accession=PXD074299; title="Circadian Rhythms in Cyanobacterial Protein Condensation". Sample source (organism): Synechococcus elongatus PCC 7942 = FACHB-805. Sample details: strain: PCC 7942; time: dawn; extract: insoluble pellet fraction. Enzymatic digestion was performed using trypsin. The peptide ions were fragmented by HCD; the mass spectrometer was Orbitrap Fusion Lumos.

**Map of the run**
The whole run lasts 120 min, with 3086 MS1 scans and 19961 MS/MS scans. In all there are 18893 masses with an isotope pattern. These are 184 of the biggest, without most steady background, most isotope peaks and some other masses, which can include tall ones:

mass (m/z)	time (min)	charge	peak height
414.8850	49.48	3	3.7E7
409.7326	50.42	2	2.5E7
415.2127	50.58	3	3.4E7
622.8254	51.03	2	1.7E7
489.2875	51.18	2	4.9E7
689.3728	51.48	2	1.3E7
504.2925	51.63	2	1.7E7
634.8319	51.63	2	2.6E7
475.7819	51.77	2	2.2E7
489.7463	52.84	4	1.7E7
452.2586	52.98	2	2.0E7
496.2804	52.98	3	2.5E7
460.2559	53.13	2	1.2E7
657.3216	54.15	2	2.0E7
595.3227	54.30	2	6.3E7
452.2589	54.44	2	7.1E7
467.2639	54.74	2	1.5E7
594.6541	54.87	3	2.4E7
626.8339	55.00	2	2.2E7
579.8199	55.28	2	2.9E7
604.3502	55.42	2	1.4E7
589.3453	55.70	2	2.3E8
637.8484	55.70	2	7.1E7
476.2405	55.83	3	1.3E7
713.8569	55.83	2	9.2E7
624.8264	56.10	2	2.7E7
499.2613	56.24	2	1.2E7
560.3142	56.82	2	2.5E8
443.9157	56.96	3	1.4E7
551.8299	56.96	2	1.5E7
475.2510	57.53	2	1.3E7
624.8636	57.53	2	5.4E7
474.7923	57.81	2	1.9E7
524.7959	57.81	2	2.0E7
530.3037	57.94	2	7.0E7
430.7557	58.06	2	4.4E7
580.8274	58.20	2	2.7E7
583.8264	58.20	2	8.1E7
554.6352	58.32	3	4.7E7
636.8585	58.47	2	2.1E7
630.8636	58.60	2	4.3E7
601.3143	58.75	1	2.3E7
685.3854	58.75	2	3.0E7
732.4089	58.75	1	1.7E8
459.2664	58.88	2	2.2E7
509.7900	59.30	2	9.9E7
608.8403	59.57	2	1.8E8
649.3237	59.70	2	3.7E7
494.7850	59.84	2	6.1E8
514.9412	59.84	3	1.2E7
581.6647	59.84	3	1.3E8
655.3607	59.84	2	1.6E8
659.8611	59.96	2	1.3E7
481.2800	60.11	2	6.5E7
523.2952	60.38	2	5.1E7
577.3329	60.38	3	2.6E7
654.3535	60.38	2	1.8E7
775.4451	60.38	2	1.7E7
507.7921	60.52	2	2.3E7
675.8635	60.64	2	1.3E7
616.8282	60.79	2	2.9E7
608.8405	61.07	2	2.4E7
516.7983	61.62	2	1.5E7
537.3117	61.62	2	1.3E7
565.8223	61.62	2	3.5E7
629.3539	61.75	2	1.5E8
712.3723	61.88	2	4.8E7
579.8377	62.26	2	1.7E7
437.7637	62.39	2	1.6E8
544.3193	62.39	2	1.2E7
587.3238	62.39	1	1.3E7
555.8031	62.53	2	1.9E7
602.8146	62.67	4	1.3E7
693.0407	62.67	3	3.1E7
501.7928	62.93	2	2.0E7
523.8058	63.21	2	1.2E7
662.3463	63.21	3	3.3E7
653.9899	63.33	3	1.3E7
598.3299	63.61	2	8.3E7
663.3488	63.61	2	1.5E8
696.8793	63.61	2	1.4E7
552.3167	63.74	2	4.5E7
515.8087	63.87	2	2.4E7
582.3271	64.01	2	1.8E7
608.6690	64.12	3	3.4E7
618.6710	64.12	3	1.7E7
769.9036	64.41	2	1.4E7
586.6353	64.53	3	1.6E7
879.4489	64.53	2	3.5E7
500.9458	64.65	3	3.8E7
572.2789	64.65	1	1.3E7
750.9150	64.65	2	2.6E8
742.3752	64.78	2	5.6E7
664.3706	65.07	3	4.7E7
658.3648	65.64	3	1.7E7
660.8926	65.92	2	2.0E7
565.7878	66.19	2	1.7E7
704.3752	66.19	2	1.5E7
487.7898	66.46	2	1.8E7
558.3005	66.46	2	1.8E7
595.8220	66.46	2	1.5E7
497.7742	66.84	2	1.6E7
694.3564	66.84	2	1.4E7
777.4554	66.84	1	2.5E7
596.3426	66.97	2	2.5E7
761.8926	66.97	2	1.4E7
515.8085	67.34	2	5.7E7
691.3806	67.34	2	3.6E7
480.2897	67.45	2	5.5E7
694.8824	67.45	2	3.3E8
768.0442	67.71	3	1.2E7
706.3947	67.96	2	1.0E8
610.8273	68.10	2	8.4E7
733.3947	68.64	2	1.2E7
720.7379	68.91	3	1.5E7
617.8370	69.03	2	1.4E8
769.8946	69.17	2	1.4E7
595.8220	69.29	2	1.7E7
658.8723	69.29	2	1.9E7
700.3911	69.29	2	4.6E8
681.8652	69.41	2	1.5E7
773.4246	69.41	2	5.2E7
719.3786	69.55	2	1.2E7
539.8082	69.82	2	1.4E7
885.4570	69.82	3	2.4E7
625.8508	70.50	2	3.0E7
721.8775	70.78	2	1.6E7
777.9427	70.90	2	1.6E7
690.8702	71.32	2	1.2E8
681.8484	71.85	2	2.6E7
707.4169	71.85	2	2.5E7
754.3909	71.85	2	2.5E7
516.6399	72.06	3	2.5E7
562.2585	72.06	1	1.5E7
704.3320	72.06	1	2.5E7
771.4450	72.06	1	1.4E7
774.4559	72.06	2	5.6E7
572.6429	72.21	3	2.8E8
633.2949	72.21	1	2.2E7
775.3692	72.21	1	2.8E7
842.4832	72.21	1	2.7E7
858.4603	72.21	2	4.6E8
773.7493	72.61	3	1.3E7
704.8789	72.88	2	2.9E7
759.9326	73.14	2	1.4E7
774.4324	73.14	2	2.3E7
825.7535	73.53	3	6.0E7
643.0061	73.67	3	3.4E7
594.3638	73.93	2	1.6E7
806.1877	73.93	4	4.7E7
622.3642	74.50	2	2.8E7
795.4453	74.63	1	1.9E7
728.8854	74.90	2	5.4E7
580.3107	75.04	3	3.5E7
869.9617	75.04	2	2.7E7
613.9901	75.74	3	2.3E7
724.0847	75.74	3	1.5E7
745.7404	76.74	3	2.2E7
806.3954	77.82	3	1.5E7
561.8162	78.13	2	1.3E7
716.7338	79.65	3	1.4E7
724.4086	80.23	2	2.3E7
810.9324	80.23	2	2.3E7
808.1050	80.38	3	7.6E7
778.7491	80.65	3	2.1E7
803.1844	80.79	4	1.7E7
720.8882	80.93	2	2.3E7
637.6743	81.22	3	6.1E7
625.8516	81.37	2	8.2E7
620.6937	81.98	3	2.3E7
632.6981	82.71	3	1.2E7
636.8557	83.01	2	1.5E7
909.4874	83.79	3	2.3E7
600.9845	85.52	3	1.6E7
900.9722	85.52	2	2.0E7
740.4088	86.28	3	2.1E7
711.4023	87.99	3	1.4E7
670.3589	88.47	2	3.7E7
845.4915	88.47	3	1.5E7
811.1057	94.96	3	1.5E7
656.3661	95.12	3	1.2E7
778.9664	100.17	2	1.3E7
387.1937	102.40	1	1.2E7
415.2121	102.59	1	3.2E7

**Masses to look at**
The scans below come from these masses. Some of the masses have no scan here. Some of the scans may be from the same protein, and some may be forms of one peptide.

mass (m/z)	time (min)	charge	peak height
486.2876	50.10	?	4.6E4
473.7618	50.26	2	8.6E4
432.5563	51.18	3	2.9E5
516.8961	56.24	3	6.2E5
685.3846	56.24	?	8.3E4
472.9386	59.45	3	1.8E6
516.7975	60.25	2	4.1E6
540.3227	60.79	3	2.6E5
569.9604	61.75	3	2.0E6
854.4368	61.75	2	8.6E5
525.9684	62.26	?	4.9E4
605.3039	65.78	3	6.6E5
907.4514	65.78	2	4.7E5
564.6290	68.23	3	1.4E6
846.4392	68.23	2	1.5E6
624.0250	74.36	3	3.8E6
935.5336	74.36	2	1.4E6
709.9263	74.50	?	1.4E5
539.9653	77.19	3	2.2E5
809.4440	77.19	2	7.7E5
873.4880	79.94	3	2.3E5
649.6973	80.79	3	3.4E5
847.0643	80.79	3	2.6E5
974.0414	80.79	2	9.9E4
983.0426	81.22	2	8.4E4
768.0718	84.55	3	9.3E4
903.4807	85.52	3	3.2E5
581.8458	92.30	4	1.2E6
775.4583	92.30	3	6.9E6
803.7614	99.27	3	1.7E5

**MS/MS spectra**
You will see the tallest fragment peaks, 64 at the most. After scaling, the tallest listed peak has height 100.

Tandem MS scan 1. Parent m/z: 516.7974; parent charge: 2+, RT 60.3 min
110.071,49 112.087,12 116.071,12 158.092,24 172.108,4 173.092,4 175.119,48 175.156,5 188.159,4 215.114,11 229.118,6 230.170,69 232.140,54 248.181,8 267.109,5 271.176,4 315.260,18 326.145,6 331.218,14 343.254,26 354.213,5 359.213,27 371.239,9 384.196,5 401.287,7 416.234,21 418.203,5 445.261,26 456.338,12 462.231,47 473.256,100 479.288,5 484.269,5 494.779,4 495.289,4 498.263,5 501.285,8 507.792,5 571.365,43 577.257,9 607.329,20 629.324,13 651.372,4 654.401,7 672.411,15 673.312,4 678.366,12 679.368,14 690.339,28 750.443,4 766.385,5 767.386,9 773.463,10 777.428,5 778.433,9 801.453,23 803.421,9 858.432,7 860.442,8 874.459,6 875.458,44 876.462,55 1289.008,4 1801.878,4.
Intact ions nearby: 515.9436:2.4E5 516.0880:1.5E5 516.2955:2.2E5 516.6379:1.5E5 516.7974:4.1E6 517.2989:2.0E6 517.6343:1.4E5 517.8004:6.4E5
Match: (tmt)-IIDTEGR
Conf.: confident
Assigned peaks:
175.12,y1
232.14,y2
462.23,y4
577.26,y5
690.34,y6
343.25,b1
456.34,b2
571.37,b3
672.41,b4
801.45,b5
158.09,y1-NH3
215.11,y2-NH3
673.31,y6-NH3
654.40,b4-H2O
315.26,a1
773.46,a5
507.79,precursor-H2O++
112.09,immonium R-NH3
230.17,intact tag

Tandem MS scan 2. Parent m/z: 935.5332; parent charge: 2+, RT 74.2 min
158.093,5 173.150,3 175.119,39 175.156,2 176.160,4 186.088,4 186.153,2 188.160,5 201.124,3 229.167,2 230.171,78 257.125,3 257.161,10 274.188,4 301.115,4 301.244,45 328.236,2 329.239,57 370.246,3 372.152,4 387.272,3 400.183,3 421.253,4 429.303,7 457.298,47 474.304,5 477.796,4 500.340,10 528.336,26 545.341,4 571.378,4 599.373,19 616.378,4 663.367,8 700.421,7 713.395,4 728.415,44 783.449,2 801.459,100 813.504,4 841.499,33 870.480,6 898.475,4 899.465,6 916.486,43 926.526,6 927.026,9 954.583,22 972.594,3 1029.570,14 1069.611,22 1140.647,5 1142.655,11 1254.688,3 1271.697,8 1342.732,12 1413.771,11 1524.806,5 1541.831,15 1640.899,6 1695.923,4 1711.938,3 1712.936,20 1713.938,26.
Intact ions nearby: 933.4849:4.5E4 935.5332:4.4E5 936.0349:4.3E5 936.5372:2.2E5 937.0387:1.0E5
Match: (tmt)-VQAAEIIN(deam)ANAASLVR
Conf.: confident
Assigned peaks:
175.12,y1
274.19,y2
387.27,y3
474.30,y4
545.34,y5
616.38,y6
801.46,y8
916.49,y9
1029.57,y10
1142.66,y11
1271.70,y12
1342.73,y13
1413.77,y14
1541.83,y15
329.24,b1
457.30,b2
528.34,b3
599.37,b4
728.42,b5
841.50,b6
954.58,b7
1069.61,b8
1140.65,b9
1254.69,b10
158.09,y1-NH3
257.16,y2-NH3
370.25,y3-NH3
713.40,y7-NH3
783.45,y8-H2O
898.48,y9-H2O
899.47,y9-NH3
1524.81,y15-NH3
301.24,a1
429.30,a2
500.34,a3
571.38,a4
700.42,a5
813.50,a6
926.53,precursor-H2O++
927.03,precursor-NH3++
186.09,int AN
201.12,int SL
257.13,int ANA
301.12,int N(deam)AN
372.15,int N(deam)ANA
400.18,int QAAE
230.17,intact tag

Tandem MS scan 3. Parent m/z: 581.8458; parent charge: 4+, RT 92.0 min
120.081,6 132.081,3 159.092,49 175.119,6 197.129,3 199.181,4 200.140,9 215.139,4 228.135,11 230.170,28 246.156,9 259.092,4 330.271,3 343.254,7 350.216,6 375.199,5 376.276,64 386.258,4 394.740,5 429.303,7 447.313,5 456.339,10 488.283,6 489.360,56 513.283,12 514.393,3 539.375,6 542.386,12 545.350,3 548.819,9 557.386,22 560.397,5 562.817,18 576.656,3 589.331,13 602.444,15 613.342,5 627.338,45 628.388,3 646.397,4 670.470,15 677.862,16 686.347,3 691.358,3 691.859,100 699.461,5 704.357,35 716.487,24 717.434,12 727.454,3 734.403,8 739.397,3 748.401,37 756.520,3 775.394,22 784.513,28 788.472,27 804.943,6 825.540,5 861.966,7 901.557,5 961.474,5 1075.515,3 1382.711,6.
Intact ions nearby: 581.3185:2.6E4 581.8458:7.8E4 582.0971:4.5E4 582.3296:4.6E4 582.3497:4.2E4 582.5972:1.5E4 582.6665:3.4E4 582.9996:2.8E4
Match: (tmt)-RVPEEQGVEELINLIK(tmt)
Conf.: confident
Assigned peaks:
376.28,y1
489.36,y2
602.44,y3
716.49,y4
513.28,b7++
562.82,b8++
627.34,b9++
1382.71,b10
691.86,b10++
748.40,b11++
804.94,b12++
861.97,b13++
699.46,y4-NH3
739.40,b11-H2O++
197.13,int VP
200.14,int IN-CO
228.14,int IN
259.09,int EE
230.17,intact tag

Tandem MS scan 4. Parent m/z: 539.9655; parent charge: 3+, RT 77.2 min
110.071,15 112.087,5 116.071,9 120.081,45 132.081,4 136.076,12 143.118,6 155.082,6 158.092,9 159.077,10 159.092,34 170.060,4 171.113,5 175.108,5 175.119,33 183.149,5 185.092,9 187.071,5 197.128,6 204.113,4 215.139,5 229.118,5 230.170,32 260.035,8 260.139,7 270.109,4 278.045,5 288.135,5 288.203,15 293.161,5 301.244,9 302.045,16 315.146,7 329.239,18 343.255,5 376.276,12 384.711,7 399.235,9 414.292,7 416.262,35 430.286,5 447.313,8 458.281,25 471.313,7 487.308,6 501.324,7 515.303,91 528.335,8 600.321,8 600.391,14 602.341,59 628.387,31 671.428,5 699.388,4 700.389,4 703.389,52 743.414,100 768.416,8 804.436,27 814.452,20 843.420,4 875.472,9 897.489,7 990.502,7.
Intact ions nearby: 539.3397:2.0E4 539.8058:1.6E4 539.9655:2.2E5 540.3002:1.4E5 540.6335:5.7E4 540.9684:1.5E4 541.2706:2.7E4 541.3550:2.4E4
Match: (tmt)-VEGLDATTWQIR
Conf.: confident
Assigned peaks:
175.12,y1
288.20,y2
416.26,y3
602.34,y4
703.39,y5
804.44,y6
875.47,y7
990.50,y8
329.24,b1
458.28,b2
515.30,b3
628.39,b4
743.41,b5
814.45,b6
158.09,y1-NH3
399.24,y3-NH3
293.16,y4-NH3++
897.49,b7-H2O
301.24,a1
430.29,a2
487.31,a3
600.39,a4
143.12,int GL-CO
159.08,int EG-CO
171.11,int GL
187.07,int EG
229.12,int LD
260.14,int TW-CO
288.14,int TW
315.15,int WQ
112.09,immonium R-NH3
159.09,immonium W
230.17,intact tag

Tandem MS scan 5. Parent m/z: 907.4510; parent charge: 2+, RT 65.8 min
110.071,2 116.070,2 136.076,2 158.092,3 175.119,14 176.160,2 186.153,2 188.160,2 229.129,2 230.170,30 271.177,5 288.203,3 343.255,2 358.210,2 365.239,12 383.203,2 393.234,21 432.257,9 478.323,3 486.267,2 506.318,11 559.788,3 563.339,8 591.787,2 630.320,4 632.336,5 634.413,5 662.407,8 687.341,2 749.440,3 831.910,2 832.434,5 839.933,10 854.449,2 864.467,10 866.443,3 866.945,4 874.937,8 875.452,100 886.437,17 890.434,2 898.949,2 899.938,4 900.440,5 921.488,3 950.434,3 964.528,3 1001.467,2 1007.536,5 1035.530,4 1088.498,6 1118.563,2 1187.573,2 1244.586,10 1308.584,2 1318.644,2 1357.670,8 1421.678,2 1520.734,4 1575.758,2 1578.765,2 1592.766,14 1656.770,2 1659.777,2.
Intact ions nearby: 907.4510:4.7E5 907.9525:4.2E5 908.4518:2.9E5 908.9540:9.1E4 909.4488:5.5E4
Match: (tmt)-YLGVSDGNM(ox)AEGSLR
Conf.: confident
Assigned peaks:
175.12,y1
288.20,y2
432.26,y4
632.34,y6
950.43,y9
1308.58,y13
1421.68,y14
393.23,b1
506.32,b2
563.34,b3
662.41,b4
749.44,b5
864.47,b6
921.49,b7
1035.53,b8
158.09,y1-NH3
271.18,y2-NH3
358.21,y3-NH3
886.44,y9-CH4SO
1001.47,y10-CH4SO
1088.50,y11-CH4SO
1187.57,y12-CH4SO
1244.59,y13-CH4SO
1357.67,y14-CH4SO
1118.56,b9-CH4SO
1318.64,b11-CH4SO
365.24,a1
478.32,a2
634.41,a4
1007.54,a8
875.45,precursor-CH4SO++
136.08,immonium Y
230.17,intact tag

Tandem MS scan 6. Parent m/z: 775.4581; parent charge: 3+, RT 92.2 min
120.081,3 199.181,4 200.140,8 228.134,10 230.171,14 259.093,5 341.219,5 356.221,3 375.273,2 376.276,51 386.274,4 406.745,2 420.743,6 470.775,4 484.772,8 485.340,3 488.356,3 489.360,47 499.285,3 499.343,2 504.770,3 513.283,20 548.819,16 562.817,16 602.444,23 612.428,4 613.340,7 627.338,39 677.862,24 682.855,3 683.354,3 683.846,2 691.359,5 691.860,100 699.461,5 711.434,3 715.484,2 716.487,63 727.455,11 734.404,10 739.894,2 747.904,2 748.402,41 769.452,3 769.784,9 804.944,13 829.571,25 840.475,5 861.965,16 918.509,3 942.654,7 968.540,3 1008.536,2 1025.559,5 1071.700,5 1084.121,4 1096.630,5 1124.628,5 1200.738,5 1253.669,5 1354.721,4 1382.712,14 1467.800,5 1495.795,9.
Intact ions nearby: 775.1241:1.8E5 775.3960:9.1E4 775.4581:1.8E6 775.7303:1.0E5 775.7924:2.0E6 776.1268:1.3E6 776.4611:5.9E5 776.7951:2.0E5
The same neutral mass as scan 3, in a different charge state and at about the same time. The peaks in common include scan 3's b10++, b11++, b12++, b13++, y1, y2, y3 and y4.
Match: (tmt)-RVPEEQGVEELINLIK(tmt)
Conf.: confident
Assigned peaks:
376.28,y1
489.36,y2
602.44,y3
716.49,y4
829.57,y5
942.65,y6
1071.70,y7
1200.74,y8
386.27,b1
485.34,b2
711.43,b4
356.22,b4++
840.48,b5
420.74,b5++
968.54,b6
484.77,b6++
1025.56,b7
513.28,b7++
1124.63,b8
562.82,b8++
1253.67,b9
627.34,b9++
1382.71,b10
691.86,b10++
1495.80,b11
748.40,b11++
804.94,b12++
861.97,b13++
918.51,b14++
699.46,y4-NH3
1008.54,b7-NH3
504.77,b7-NH3++
682.86,b10-H2O++
739.89,b11-NH3++
1096.63,a8
1354.72,a10
1467.80,a11
769.45,precursor-H2O+++
769.78,precursor-NH3+++
200.14,int IN-CO
228.13,int IN
259.09,int EE
341.22,int LIN
230.17,intact tag
683.35,b10-H2O++ 13C
683.85,b10-H2O++ 13C2

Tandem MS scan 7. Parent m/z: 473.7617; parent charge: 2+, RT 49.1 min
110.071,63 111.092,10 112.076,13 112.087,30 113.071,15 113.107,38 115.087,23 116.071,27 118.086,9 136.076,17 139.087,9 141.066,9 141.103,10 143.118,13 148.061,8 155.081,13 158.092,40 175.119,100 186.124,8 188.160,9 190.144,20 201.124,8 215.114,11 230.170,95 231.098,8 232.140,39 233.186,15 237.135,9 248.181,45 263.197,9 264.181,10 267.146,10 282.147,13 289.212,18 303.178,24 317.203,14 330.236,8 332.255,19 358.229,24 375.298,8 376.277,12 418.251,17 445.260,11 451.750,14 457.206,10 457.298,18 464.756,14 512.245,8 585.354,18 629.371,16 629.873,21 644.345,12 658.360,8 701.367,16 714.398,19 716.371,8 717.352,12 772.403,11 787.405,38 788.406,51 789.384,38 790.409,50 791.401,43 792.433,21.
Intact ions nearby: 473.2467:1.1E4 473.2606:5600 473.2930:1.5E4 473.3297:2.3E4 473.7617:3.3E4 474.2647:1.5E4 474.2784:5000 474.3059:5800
Match: (tmt)-STPEGAR
Conf.: confident
Assigned peaks:
175.12,y1
303.18,y3
317.20,b1
418.25,b2
644.35,b4
701.37,b5
772.40,b6
158.09,y1-NH3
512.25,y5-NH3
464.76,precursor-H2O++
112.09,immonium R-NH3
230.17,intact tag

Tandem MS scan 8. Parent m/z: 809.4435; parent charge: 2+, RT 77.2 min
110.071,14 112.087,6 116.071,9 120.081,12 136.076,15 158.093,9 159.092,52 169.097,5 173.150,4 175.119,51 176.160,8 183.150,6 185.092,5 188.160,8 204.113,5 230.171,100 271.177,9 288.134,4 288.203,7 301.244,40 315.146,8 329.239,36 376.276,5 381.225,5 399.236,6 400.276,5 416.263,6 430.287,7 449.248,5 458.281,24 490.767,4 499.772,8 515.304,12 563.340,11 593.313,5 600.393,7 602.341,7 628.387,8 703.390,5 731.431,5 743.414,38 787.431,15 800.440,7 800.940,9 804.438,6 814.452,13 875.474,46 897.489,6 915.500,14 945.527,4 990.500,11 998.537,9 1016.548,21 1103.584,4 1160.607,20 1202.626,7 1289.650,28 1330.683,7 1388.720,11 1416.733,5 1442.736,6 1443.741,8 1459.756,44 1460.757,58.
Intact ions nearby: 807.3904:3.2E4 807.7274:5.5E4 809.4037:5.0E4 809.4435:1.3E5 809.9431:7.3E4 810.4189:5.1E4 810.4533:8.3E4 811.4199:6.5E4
Same neutral mass as scan 4, in a different charge state and at about the same time. Shared peaks include that scan's y1, y2, y3, y4, y5, y6, y7 and y8.
Match: (tmt)-VEGLDATTWQIR
Conf.: confident
Assigned peaks:
175.12,y1
288.20,y2
416.26,y3
602.34,y4
703.39,y5
804.44,y6
875.47,y7
990.50,y8
1103.58,y9
1160.61,y10
1289.65,y11
329.24,b1
458.28,b2
515.30,b3
628.39,b4
743.41,b5
814.45,b6
915.50,b7
1016.55,b8
1202.63,b9
1330.68,b10
158.09,y1-NH3
271.18,y2-NH3
399.24,y3-NH3
897.49,b7-H2O
998.54,b8-H2O
301.24,a1
430.29,a2
600.39,a4
800.44,precursor-H2O++
288.13,int TW
315.15,int WQ
112.09,immonium R-NH3
159.09,immonium W
230.17,intact tag
800.94,precursor-H2O++ 13C

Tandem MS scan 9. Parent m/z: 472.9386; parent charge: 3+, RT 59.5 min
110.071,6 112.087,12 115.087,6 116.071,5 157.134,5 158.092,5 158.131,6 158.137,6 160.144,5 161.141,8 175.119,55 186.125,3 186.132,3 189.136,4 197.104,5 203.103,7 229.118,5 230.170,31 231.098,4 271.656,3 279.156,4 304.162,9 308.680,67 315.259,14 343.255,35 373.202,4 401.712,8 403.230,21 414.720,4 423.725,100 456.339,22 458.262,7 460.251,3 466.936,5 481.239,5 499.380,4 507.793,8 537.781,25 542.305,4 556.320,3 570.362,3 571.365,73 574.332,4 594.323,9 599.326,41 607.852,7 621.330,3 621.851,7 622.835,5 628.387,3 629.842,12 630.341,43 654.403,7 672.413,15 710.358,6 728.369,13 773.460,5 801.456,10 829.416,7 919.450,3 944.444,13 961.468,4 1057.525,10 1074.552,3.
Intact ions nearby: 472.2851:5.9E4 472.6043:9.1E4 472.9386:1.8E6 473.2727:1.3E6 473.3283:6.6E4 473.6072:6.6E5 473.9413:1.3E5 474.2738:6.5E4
Against scan 1, this peptide measures about 384.21 Da heavier. The peaks in common include scan 1's b1, b2, b3, b4, b5 and y1. Shifted by that mass: that scan's y5 to 961.47 (y8 here), y6 to 1074.55 (y9 here).
Match: (tmt)-IIDTEGRVER
Conf.: confident
Assigned peaks:
175.12,y1
304.16,y2
403.23,y3
308.68,y5++
373.20,y6++
423.73,y7++
961.47,y8
481.24,y8++
1074.55,y9
537.78,y9++
343.26,b1
456.34,b2
571.37,b3
672.41,b4
801.46,b5
507.79,b7++
621.85,b9++
158.09,y1-NH3
542.31,y4-NH3
271.66,y4-NH3++
599.33,y5-NH3
728.37,y6-NH3
829.42,y7-NH3
414.72,y7-H2O++
944.44,y8-NH3
1057.53,y9-NH3
654.40,b4-H2O
315.26,a1
773.46,a5
466.94,precursor-H2O+++
203.10,int TE-CO
229.12,int ID
231.10,int TE
112.09,immonium R-NH3
230.17,intact tag

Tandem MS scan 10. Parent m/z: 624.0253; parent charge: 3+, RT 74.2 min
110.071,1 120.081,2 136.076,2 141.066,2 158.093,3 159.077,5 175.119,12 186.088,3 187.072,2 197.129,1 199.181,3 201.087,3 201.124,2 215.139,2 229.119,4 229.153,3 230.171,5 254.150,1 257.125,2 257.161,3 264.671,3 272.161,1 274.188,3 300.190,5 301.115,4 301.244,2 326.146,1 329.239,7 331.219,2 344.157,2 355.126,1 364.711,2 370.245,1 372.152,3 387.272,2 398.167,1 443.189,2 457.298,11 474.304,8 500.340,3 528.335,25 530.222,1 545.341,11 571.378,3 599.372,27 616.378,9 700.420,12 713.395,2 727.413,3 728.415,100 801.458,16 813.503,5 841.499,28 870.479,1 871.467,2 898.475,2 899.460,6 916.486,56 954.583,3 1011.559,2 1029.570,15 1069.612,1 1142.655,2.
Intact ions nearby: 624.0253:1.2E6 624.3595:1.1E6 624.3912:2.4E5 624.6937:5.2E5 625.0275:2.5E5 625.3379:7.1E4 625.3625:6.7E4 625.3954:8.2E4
The same neutral mass as scan 2, in a different charge state and at about the same time. Shared peaks include scan 2's y3, y4, y5, y6, y8, y9, y10 and y11.
Match: (tmt)-VQAAEIIN(deam)ANAASLVR
Conf.: confident
Assigned peaks:
175.12,y1
274.19,y2
387.27,y3
474.30,y4
545.34,y5
616.38,y6
801.46,y8
916.49,y9
1029.57,y10
1142.66,y11
329.24,b1
457.30,b2
528.34,b3
599.37,b4
728.42,b5
841.50,b6
954.58,b7
1069.61,b8
158.09,y1-NH3
257.16,y2-NH3
370.25,y3-NH3
713.40,y7-NH3
898.48,y9-H2O
899.46,y9-NH3
1011.56,y10-H2O
301.24,a1
500.34,a3
571.38,a4
700.42,a5
813.50,a6
141.07,int AS-H2O
159.08,int AS
186.09,int AN
187.07,int N(deam)A
201.09,int AE
201.12,int SL
229.12,int IN(deam)
254.15,int ASL-H2O
257.13,int ANA
272.16,int ASL
300.19,int SLV
301.12,int N(deam)AN
344.16,int NAAS
372.15,int N(deam)ANA
230.17,intact tag

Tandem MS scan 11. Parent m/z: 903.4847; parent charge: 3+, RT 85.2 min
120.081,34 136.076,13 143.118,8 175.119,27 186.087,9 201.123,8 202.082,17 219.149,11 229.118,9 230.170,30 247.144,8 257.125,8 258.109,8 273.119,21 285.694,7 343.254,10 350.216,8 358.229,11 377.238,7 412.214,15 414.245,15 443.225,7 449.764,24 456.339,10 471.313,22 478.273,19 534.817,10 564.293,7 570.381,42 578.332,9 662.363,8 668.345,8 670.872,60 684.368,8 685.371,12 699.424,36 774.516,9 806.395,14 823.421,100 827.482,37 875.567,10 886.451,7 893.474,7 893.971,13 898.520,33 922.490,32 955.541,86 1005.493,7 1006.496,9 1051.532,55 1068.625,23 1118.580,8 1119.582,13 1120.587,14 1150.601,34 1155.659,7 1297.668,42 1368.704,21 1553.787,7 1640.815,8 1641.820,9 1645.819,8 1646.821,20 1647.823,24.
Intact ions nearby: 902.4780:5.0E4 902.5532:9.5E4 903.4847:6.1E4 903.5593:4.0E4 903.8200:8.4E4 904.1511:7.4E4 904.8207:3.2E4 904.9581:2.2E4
Match: (tmt)-QLVEQAGISNAAFVEVPFD(-h2o)HLGR
Conf.: likely
Assigned peaks:
175.12,y1
823.42,y7
412.21,y7++
922.49,y8
1051.53,y9
1150.60,y10
1297.67,y11
1368.70,y12
1553.79,y14
1640.82,y15
358.23,b1
471.31,b2
570.38,b3
699.42,b4
827.48,b5
898.52,b6
955.54,b7
1068.63,b8
1155.66,b9
806.40,y7-NH3
186.09,int NA
201.12,int IS
202.08,int SN
219.15,int FV-CO
229.12,int VE
247.14,int FV
257.13,int QAG
258.11,int EQ
273.12,int SNA
120.08,immonium F
230.17,intact tag
1641.82,y15 13C

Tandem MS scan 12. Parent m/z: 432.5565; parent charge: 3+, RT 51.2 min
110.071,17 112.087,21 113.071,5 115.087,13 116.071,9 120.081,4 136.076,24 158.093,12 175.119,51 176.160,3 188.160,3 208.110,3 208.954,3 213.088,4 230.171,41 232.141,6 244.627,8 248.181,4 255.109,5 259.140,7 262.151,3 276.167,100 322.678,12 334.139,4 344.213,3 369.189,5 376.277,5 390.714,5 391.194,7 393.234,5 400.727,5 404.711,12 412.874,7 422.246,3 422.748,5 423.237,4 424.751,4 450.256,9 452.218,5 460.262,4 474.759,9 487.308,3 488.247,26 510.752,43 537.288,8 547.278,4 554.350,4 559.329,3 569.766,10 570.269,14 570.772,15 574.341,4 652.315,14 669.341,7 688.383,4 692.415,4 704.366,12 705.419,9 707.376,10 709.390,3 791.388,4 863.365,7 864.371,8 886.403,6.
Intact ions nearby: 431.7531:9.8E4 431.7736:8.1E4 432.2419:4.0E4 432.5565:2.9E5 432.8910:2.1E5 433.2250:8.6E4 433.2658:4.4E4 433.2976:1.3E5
Match: (tmt)-YGSDRPDTR
Conf.: confident
Assigned peaks:
175.12,y1
276.17,y2
391.19,y3
488.25,y4
244.63,y4++
322.68,y5++
452.22,y8++
393.23,b1
450.26,b2
537.29,b3
652.32,b4
404.71,b5++
510.75,b7++
158.09,y1-NH3
259.14,y2-NH3
886.40,y8-NH3
791.39,b5-NH3
213.09,int PD
369.19,int DRP
112.09,immonium R-NH3
136.08,immonium Y
230.17,intact tag

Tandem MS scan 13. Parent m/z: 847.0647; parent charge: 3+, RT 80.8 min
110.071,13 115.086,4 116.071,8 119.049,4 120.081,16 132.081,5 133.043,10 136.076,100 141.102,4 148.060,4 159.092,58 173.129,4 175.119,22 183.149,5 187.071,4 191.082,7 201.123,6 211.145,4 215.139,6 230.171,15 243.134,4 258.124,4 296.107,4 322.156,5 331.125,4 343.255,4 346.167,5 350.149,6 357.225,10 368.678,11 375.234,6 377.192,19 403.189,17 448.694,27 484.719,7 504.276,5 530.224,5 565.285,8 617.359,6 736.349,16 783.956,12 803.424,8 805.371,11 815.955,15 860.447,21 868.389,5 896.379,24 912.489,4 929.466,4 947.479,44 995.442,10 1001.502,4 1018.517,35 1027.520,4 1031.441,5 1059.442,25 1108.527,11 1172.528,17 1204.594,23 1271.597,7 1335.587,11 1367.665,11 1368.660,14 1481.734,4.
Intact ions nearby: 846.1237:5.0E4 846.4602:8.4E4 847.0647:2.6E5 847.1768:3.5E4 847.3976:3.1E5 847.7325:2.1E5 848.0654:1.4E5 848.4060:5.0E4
Match: (tmt)-TSM(ox)GNC(cam)YLYWASGGELETVR
Conf.: confident
Assigned peaks:
175.12,y1
375.23,y3
504.28,y4
617.36,y5
803.42,y7
860.45,y8
947.48,y9
1018.52,y10
1204.59,y11
1367.67,y12
565.29,b3
736.35,b5
896.38,b6
1059.44,b7
1172.53,b8
1335.59,b9
357.23,y3-H2O
929.47,y9-H2O
995.44,b7-CH4SO
1108.53,b8-CH4SO
1271.60,b9-CH4SO
868.39,a6
1031.44,a7
173.13,int TV-CO
187.07,int GE
201.12,int TV
215.14,int EL-CO
243.13,int EL
258.12,int WA
322.16,int YW-CO
331.13,int SGGE
350.15,int YW
133.04,immonium C(cam)
136.08,immonium Y
159.09,immonium W
230.17,intact tag
1368.66,y12 13C

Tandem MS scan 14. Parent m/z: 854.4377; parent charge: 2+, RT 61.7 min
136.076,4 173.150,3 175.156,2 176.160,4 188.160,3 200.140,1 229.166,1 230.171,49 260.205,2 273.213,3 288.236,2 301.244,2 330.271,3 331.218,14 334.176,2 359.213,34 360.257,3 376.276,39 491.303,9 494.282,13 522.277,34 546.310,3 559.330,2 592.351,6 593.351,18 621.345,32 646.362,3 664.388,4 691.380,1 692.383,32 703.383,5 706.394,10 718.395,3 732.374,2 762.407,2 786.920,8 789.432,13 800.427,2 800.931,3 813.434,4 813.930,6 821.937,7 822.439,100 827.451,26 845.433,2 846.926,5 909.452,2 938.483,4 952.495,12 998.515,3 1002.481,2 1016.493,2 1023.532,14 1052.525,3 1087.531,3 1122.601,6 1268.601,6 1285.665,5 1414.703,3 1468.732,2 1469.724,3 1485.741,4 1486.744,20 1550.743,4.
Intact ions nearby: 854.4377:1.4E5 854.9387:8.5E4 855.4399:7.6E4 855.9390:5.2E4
Match: (tmt)-EYVAYM(ox)NTDK(tmt)
Conf.: confident
Assigned peaks:
376.28,y1
491.30,y2
592.35,y3
706.39,y4
1016.49,y6
1087.53,y7
359.21,b1
522.28,b2
621.35,b3
692.38,b4
1002.48,b6
789.43,y5-CH4SO
952.50,y6-CH4SO
1023.53,y7-CH4SO
1122.60,y8-CH4SO
1285.67,y9-CH4SO
938.48,b6-CH4SO
1052.53,b7-CH4SO
1268.60,b9-CH4SO
331.22,a1
494.28,a2
593.35,a3
664.39,a4
822.44,precursor-CH4SO++
845.43,precursor-H2O++
334.18,int YVA
136.08,immonium Y
230.17,intact tag

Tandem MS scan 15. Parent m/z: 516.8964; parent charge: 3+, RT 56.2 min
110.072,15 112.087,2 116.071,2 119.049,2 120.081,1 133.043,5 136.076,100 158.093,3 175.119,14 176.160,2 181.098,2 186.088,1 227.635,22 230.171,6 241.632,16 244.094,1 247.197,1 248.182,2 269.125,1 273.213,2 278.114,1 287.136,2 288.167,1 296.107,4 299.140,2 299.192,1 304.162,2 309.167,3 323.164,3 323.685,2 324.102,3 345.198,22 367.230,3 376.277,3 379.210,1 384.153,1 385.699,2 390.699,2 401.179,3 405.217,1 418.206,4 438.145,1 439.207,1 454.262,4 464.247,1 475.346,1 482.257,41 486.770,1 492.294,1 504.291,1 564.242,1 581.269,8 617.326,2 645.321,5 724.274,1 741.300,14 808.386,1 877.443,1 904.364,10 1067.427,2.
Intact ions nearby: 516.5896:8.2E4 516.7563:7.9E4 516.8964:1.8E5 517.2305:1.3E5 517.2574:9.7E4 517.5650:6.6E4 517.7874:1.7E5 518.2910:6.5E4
Match: (tmt)-N(deam)HYYC(cam)YNER
Conf.: confident
Assigned peaks:
175.12,y1
304.16,y2
418.21,y3
581.27,y4
741.30,y5
904.36,y6
1067.43,y7
345.20,b1
482.26,b2
241.63,b2++
645.32,b3
323.16,b3++
808.39,b4
158.09,y1-NH3
287.14,y2-NH3
401.18,y3-NH3
564.24,y4-NH3
724.27,y5-NH3
464.25,b2-H2O
454.26,a2
617.33,a3
244.09,int NE
278.11,int YN
296.11,int YC(cam)-CO
324.10,int YC(cam)
438.15,int C(cam)YN
110.07,immonium H
112.09,immonium R-NH3
133.04,immonium C(cam)
136.08,immonium Y
230.17,intact tag

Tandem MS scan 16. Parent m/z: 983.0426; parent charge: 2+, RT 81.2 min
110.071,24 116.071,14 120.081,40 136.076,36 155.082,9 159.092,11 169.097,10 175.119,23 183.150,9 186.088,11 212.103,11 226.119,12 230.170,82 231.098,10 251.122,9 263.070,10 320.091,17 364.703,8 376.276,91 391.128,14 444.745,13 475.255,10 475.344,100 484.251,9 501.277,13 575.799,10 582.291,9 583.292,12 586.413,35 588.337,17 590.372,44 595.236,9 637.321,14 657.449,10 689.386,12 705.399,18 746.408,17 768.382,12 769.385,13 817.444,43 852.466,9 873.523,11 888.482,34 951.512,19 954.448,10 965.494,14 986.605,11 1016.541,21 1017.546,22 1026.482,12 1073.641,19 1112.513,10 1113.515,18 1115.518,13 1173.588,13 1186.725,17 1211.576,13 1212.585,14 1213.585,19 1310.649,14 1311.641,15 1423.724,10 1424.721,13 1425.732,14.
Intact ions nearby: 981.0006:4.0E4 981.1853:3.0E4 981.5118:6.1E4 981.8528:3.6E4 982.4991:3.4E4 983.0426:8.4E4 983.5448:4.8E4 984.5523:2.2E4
Match: not identified

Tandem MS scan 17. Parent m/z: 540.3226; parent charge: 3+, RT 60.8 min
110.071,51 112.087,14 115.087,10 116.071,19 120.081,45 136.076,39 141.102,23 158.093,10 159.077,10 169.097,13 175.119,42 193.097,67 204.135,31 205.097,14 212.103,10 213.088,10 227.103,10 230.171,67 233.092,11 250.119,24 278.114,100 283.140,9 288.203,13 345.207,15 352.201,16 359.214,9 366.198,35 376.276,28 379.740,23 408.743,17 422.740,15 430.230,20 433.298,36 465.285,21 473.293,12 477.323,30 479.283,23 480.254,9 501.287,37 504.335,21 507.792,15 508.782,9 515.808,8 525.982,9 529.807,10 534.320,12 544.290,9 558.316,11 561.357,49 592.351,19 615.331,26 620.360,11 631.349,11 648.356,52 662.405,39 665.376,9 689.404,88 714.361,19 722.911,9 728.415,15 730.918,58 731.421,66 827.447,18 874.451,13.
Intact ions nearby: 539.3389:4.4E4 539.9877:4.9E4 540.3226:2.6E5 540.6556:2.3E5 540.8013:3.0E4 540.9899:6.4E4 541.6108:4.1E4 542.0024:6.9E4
Match: (tmt)-SREELLTGAGK(tmt)
Conf.: confident
Assigned peaks:
376.28,y1
433.30,y2
504.34,y3
561.36,y4
662.41,y5
366.20,b4++
422.74,b5++
479.28,b6++
529.81,b7++
558.32,b8++
714.36,b4-NH3
827.45,b5-NH3
534.32,precursor-H2O+++
112.09,immonium R-NH3
230.17,intact tag

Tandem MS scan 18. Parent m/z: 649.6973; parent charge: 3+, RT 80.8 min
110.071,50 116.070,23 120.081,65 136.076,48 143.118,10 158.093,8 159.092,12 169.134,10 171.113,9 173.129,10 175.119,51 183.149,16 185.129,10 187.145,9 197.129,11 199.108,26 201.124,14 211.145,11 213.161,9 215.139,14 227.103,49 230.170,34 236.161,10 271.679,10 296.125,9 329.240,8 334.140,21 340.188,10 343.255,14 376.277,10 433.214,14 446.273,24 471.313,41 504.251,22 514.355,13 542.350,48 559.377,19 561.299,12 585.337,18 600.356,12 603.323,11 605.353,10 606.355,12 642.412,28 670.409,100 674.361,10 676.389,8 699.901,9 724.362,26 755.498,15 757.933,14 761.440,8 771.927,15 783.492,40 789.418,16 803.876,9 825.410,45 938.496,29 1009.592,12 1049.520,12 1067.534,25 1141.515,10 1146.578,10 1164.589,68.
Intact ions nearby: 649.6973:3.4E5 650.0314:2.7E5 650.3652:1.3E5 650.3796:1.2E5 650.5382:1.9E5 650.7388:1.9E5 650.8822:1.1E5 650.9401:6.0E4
Match: (tmt)-LQAQLPELTYDSIAR
Conf.: confident
Assigned peaks:
175.12,y1
446.27,y4
561.30,y5
724.36,y6
825.41,y7
938.50,y8
1067.53,y9
1164.59,y10
343.26,b1
471.31,b2
542.35,b3
670.41,b4
783.49,b5
1009.59,b7
158.09,y1-NH3
1049.52,y9-H2O
1146.58,y10-H2O
514.36,a3
642.41,a4
755.50,a5
173.13,int SI-CO
183.15,int LP-CO
185.13,int IA
187.15,int LT-CO
197.13,int LT-H2O
199.11,int PE-CO
201.12,int SI
211.15,int LP
215.14,int LT
227.10,int PE
340.19,int LPE
136.08,immonium Y
230.17,intact tag

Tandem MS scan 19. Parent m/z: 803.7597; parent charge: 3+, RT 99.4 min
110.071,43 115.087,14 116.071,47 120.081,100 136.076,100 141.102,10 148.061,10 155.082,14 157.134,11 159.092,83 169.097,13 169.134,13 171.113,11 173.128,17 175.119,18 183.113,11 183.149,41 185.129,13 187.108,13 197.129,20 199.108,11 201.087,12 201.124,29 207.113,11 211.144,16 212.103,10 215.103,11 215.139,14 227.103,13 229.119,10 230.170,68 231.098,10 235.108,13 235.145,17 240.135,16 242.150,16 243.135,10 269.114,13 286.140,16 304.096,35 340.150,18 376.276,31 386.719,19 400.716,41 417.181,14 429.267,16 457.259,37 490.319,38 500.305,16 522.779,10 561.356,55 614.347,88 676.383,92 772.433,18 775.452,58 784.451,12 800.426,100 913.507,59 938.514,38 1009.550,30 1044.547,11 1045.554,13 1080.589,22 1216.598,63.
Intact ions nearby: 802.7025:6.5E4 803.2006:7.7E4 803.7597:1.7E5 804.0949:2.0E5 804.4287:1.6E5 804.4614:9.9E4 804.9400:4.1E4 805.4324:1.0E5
Match: (tmt)-QAANWLMGDIAAYVN(deam)ANK(tmt)
Conf.: confident
Assigned peaks:
376.28,y1
490.32,y2
561.36,y3
676.38,y4
775.45,y5
938.51,y6
1009.55,y7
1080.59,y8
429.27,b2
500.31,b3
614.35,b4
800.43,b5
913.51,b6
1044.55,b7
1216.60,b9
772.43,a5
157.13,int IA-CO
185.13,int IA
187.11,int VN(deam)-CO
201.12,int DI-CO
207.11,int AY-CO
215.10,int VN(deam)
229.12,int DI
235.11,int AY
286.14,int GDI
304.10,int MGD
417.18,int LMGD
136.08,immonium Y
159.09,immonium W
230.17,intact tag
1045.55,b7 13C

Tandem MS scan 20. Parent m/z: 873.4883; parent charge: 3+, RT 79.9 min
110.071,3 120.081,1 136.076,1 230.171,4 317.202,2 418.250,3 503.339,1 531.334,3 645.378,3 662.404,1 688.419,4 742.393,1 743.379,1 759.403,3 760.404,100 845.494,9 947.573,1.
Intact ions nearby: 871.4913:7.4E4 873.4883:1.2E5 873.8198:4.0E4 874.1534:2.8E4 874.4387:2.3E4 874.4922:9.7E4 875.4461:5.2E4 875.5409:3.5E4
Match: (tmt)-TEYEAVIGLETHVQLGTATK(tmt)
Conf.: possible
Also possible: (tmt)-M(ox)TLAETLSVRVRSLGLDQIDR, unlikely
Assigned peaks (best match):
947.57,y7
531.33,y3-NH3
688.42,y5-H2O
110.07,immonium H
136.08,immonium Y
230.17,intact tag

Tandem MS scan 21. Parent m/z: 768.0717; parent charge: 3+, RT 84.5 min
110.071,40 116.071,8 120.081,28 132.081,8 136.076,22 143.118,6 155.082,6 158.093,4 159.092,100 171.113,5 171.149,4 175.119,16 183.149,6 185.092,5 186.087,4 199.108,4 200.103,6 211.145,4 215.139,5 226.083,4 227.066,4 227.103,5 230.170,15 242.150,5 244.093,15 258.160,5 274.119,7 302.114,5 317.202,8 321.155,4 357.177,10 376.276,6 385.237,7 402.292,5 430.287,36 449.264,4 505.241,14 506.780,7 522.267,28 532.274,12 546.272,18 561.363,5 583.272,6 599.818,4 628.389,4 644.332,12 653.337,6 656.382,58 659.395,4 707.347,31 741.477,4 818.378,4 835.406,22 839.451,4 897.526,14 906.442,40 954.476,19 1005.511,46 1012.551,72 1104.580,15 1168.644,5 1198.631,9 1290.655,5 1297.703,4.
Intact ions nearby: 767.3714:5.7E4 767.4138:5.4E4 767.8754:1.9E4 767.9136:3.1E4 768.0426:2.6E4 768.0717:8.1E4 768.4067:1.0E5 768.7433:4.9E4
Match: (tmt)-SLPELQDWVVAQGQPSYR
Conf.: confident
Assigned peaks:
175.12,y1
522.27,y4
707.35,y6
835.41,y7
906.44,y8
1005.51,y9
1104.58,y10
1290.66,y11
317.20,b1
430.29,b2
656.38,b4
897.53,b6
1012.55,b7
1198.63,b8
1297.70,b9
158.09,y1-NH3
321.16,y2-NH3
505.24,y4-NH3
818.38,y7-NH3
402.29,a2
628.39,a4
143.12,int VA-CO
171.11,int VA
183.15,int LP-CO
185.09,int PS
186.09,int QG
199.11,int PE-CO
200.10,int AQ
211.15,int LP
227.10,int PE
242.15,int LQ
244.09,int QD
274.12,int DW-CO
302.11,int DW
357.18,int LQD
583.27,int PELQD
136.08,immonium Y
159.09,immonium W
230.17,intact tag

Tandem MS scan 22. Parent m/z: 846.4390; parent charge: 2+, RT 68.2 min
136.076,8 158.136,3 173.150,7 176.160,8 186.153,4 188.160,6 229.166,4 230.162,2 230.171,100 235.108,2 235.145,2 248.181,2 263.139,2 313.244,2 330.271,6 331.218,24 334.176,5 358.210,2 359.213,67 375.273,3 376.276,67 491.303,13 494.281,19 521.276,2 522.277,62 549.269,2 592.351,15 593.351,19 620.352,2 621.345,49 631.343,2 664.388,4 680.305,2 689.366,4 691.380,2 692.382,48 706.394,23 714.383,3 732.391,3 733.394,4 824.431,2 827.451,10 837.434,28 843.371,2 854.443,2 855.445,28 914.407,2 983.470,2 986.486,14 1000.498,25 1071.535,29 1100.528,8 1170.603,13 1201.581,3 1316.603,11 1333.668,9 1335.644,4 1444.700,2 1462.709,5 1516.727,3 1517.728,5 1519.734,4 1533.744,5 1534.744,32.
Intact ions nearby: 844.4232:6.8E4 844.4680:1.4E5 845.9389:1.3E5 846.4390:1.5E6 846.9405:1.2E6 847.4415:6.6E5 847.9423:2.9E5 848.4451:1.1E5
Compared with scan 14, this peptide measures about 16.00 Da lighter. Shared peaks include scan 14's b1, b2, b3, b4, y1, y2, y3 and y4. Moved by the same mass: that scan's b6 to 986.49, y6 to 1000.50, y7 to 1071.54.
Match: (tmt)-EYVAYMNTDK(tmt)
Conf.: confident
Assigned peaks:
376.28,y1
491.30,y2
592.35,y3
706.39,y4
837.43,y5
1000.50,y6
1071.54,y7
1170.60,y8
1333.67,y9
359.21,b1
522.28,b2
621.35,b3
692.38,b4
855.45,b5
986.49,b6
1100.53,b7
1201.58,b8
1316.60,b9
689.37,y4-NH3
983.47,y6-NH3
331.22,a1
494.28,a2
593.35,a3
664.39,a4
827.45,a5
235.11,int AY
235.15,int YV-CO
263.14,int YV
334.18,int YVA
136.08,immonium Y
230.17,intact tag

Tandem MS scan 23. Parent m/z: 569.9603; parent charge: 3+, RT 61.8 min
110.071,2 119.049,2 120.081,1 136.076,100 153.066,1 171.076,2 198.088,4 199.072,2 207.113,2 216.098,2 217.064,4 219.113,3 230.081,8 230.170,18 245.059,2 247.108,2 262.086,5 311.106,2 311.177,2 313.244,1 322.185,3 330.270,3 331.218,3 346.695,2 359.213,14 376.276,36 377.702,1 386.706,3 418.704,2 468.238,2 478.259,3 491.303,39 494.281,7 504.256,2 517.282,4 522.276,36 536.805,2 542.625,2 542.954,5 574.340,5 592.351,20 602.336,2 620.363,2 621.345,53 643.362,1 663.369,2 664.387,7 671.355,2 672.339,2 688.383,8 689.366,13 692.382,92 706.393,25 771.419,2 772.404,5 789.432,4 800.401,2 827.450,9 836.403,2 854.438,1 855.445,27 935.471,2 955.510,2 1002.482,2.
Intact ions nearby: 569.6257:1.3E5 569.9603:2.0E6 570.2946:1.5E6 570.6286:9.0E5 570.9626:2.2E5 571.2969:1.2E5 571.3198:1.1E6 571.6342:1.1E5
The same neutral mass as scan 14, in a different charge state and at about the same time. The peaks in common include scan 14's b2, b3, b4, b6, y1, y2, y3 and y4.
Match: (tmt)-EYVAYM(ox)NTDK(tmt)
Conf.: confident
Assigned peaks:
376.28,y1
491.30,y2
592.35,y3
706.39,y4
359.21,b1
522.28,b2
621.35,b3
692.38,b4
855.45,b5
1002.48,b6
574.34,y3-H2O
688.38,y4-H2O
689.37,y4-NH3
789.43,y5-CH4SO
836.40,y5-NH3
418.70,y5-NH3++
331.22,a1
494.28,a2
664.39,a4
827.45,a5
854.44,precursor++
198.09,int NT-H2O
216.10,int NT
262.09,int M(ox)N
311.11,int YM(ox)
136.08,immonium Y
230.17,intact tag

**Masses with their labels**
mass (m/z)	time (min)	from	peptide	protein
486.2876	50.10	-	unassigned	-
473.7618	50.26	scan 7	(tmt)-STPEGAR	aspS
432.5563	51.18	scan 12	(tmt)-YGSDRPDTR	aspS
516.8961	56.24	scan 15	(tmt)-N(deam)HYYC(cam)YNER	DNA gyrase subunit B (Q8GIT7)
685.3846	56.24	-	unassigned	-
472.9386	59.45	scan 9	(tmt)-IIDTEGRVER	rpmE
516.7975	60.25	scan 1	(tmt)-IIDTEGR	rpmE
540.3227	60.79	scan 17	(tmt)-SREELLTGAGK(tmt)	NADH-quinone oxidoreductase subunit J (Q31NJ4)
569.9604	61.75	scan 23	(tmt)-EYVAYM(ox)NTDK(tmt)	DNA gyrase subunit B (Q8GIT7)
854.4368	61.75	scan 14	(tmt)-EYVAYM(ox)NTDK(tmt)	DNA gyrase subunit B (Q8GIT7)
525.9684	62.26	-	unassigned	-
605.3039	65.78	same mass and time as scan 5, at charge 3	(tmt)-YLGVSDGNM(ox)AEGSLR	gatB
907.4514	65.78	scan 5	(tmt)-YLGVSDGNM(ox)AEGSLR	gatB
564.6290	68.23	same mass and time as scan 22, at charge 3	(tmt)-EYVAYMNTDK(tmt)	DNA gyrase subunit B (Q8GIT7)
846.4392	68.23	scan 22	(tmt)-EYVAYMNTDK(tmt)	DNA gyrase subunit B (Q8GIT7)
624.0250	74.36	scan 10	(tmt)-VQAAEIIN(deam)ANAASLVR	apcF
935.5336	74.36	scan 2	(tmt)-VQAAEIIN(deam)ANAASLVR	apcF
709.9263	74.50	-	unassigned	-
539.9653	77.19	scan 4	(tmt)-VEGLDATTWQIR	N-acetylmuramoyl-L-alanine amidase (Q31KM9)
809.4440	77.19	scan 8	(tmt)-VEGLDATTWQIR	N-acetylmuramoyl-L-alanine amidase (Q31KM9)
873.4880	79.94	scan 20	(tmt)-TEYEAVIGLETHVQLGTATK(tmt) (uncertain)	gatB, if the peptide is right
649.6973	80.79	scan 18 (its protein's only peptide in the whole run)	(tmt)-LQAQLPELTYDSIAR	cpmA (rests on one peptide)
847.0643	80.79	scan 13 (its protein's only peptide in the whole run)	(tmt)-TSM(ox)GNC(cam)YLYWASGGELETVR	proA (rests on one peptide)
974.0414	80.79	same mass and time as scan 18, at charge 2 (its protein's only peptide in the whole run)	(tmt)-LQAQLPELTYDSIAR	cpmA (rests on one peptide)
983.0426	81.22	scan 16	unassigned	-
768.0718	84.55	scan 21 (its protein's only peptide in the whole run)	(tmt)-SLPELQDWVVAQGQPSYR	rlmN (rests on one peptide)
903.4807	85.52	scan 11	(tmt)-QLVEQAGISNAAFVEVPFD(-h2o)HLGR (uncertain)	apcF, if the peptide is right
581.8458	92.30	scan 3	(tmt)-RVPEEQGVEELINLIK(tmt)	ispG
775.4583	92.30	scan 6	(tmt)-RVPEEQGVEELINLIK(tmt)	ispG
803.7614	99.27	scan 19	(tmt)-QAANWLMGDIAAYVN(deam)ANK(tmt)	gatB

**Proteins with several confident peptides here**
- Scans 1 and 9: 2 peptides of Large ribosomal subunit protein bL31 (rpmE, Q31L35). These scans cover residues 51-60 of its 77 residues.
- Scans 5 and 19: 2 peptides of Aspartyl/glutamyl-tRNA(Asn/Gln) amidotransferase subunit B (gatB, Q31S19). These scans cover residues 196-210 and 359-376 of its 494 residues. Scan 20 may belong here too.
- Scans 7 and 12: 2 peptides of Aspartate--tRNA(Asp/Asn) ligase (aspS, Q31NM6). These scans cover residues 175-181 and 287-295 of its 599 residues.
- Scans 14, 15, 22 and 23: 2 peptides of DNA gyrase subunit B (SEB0035, Q8GIT7). These scans cover residues 231-240 and 550-558 of its 645 residues.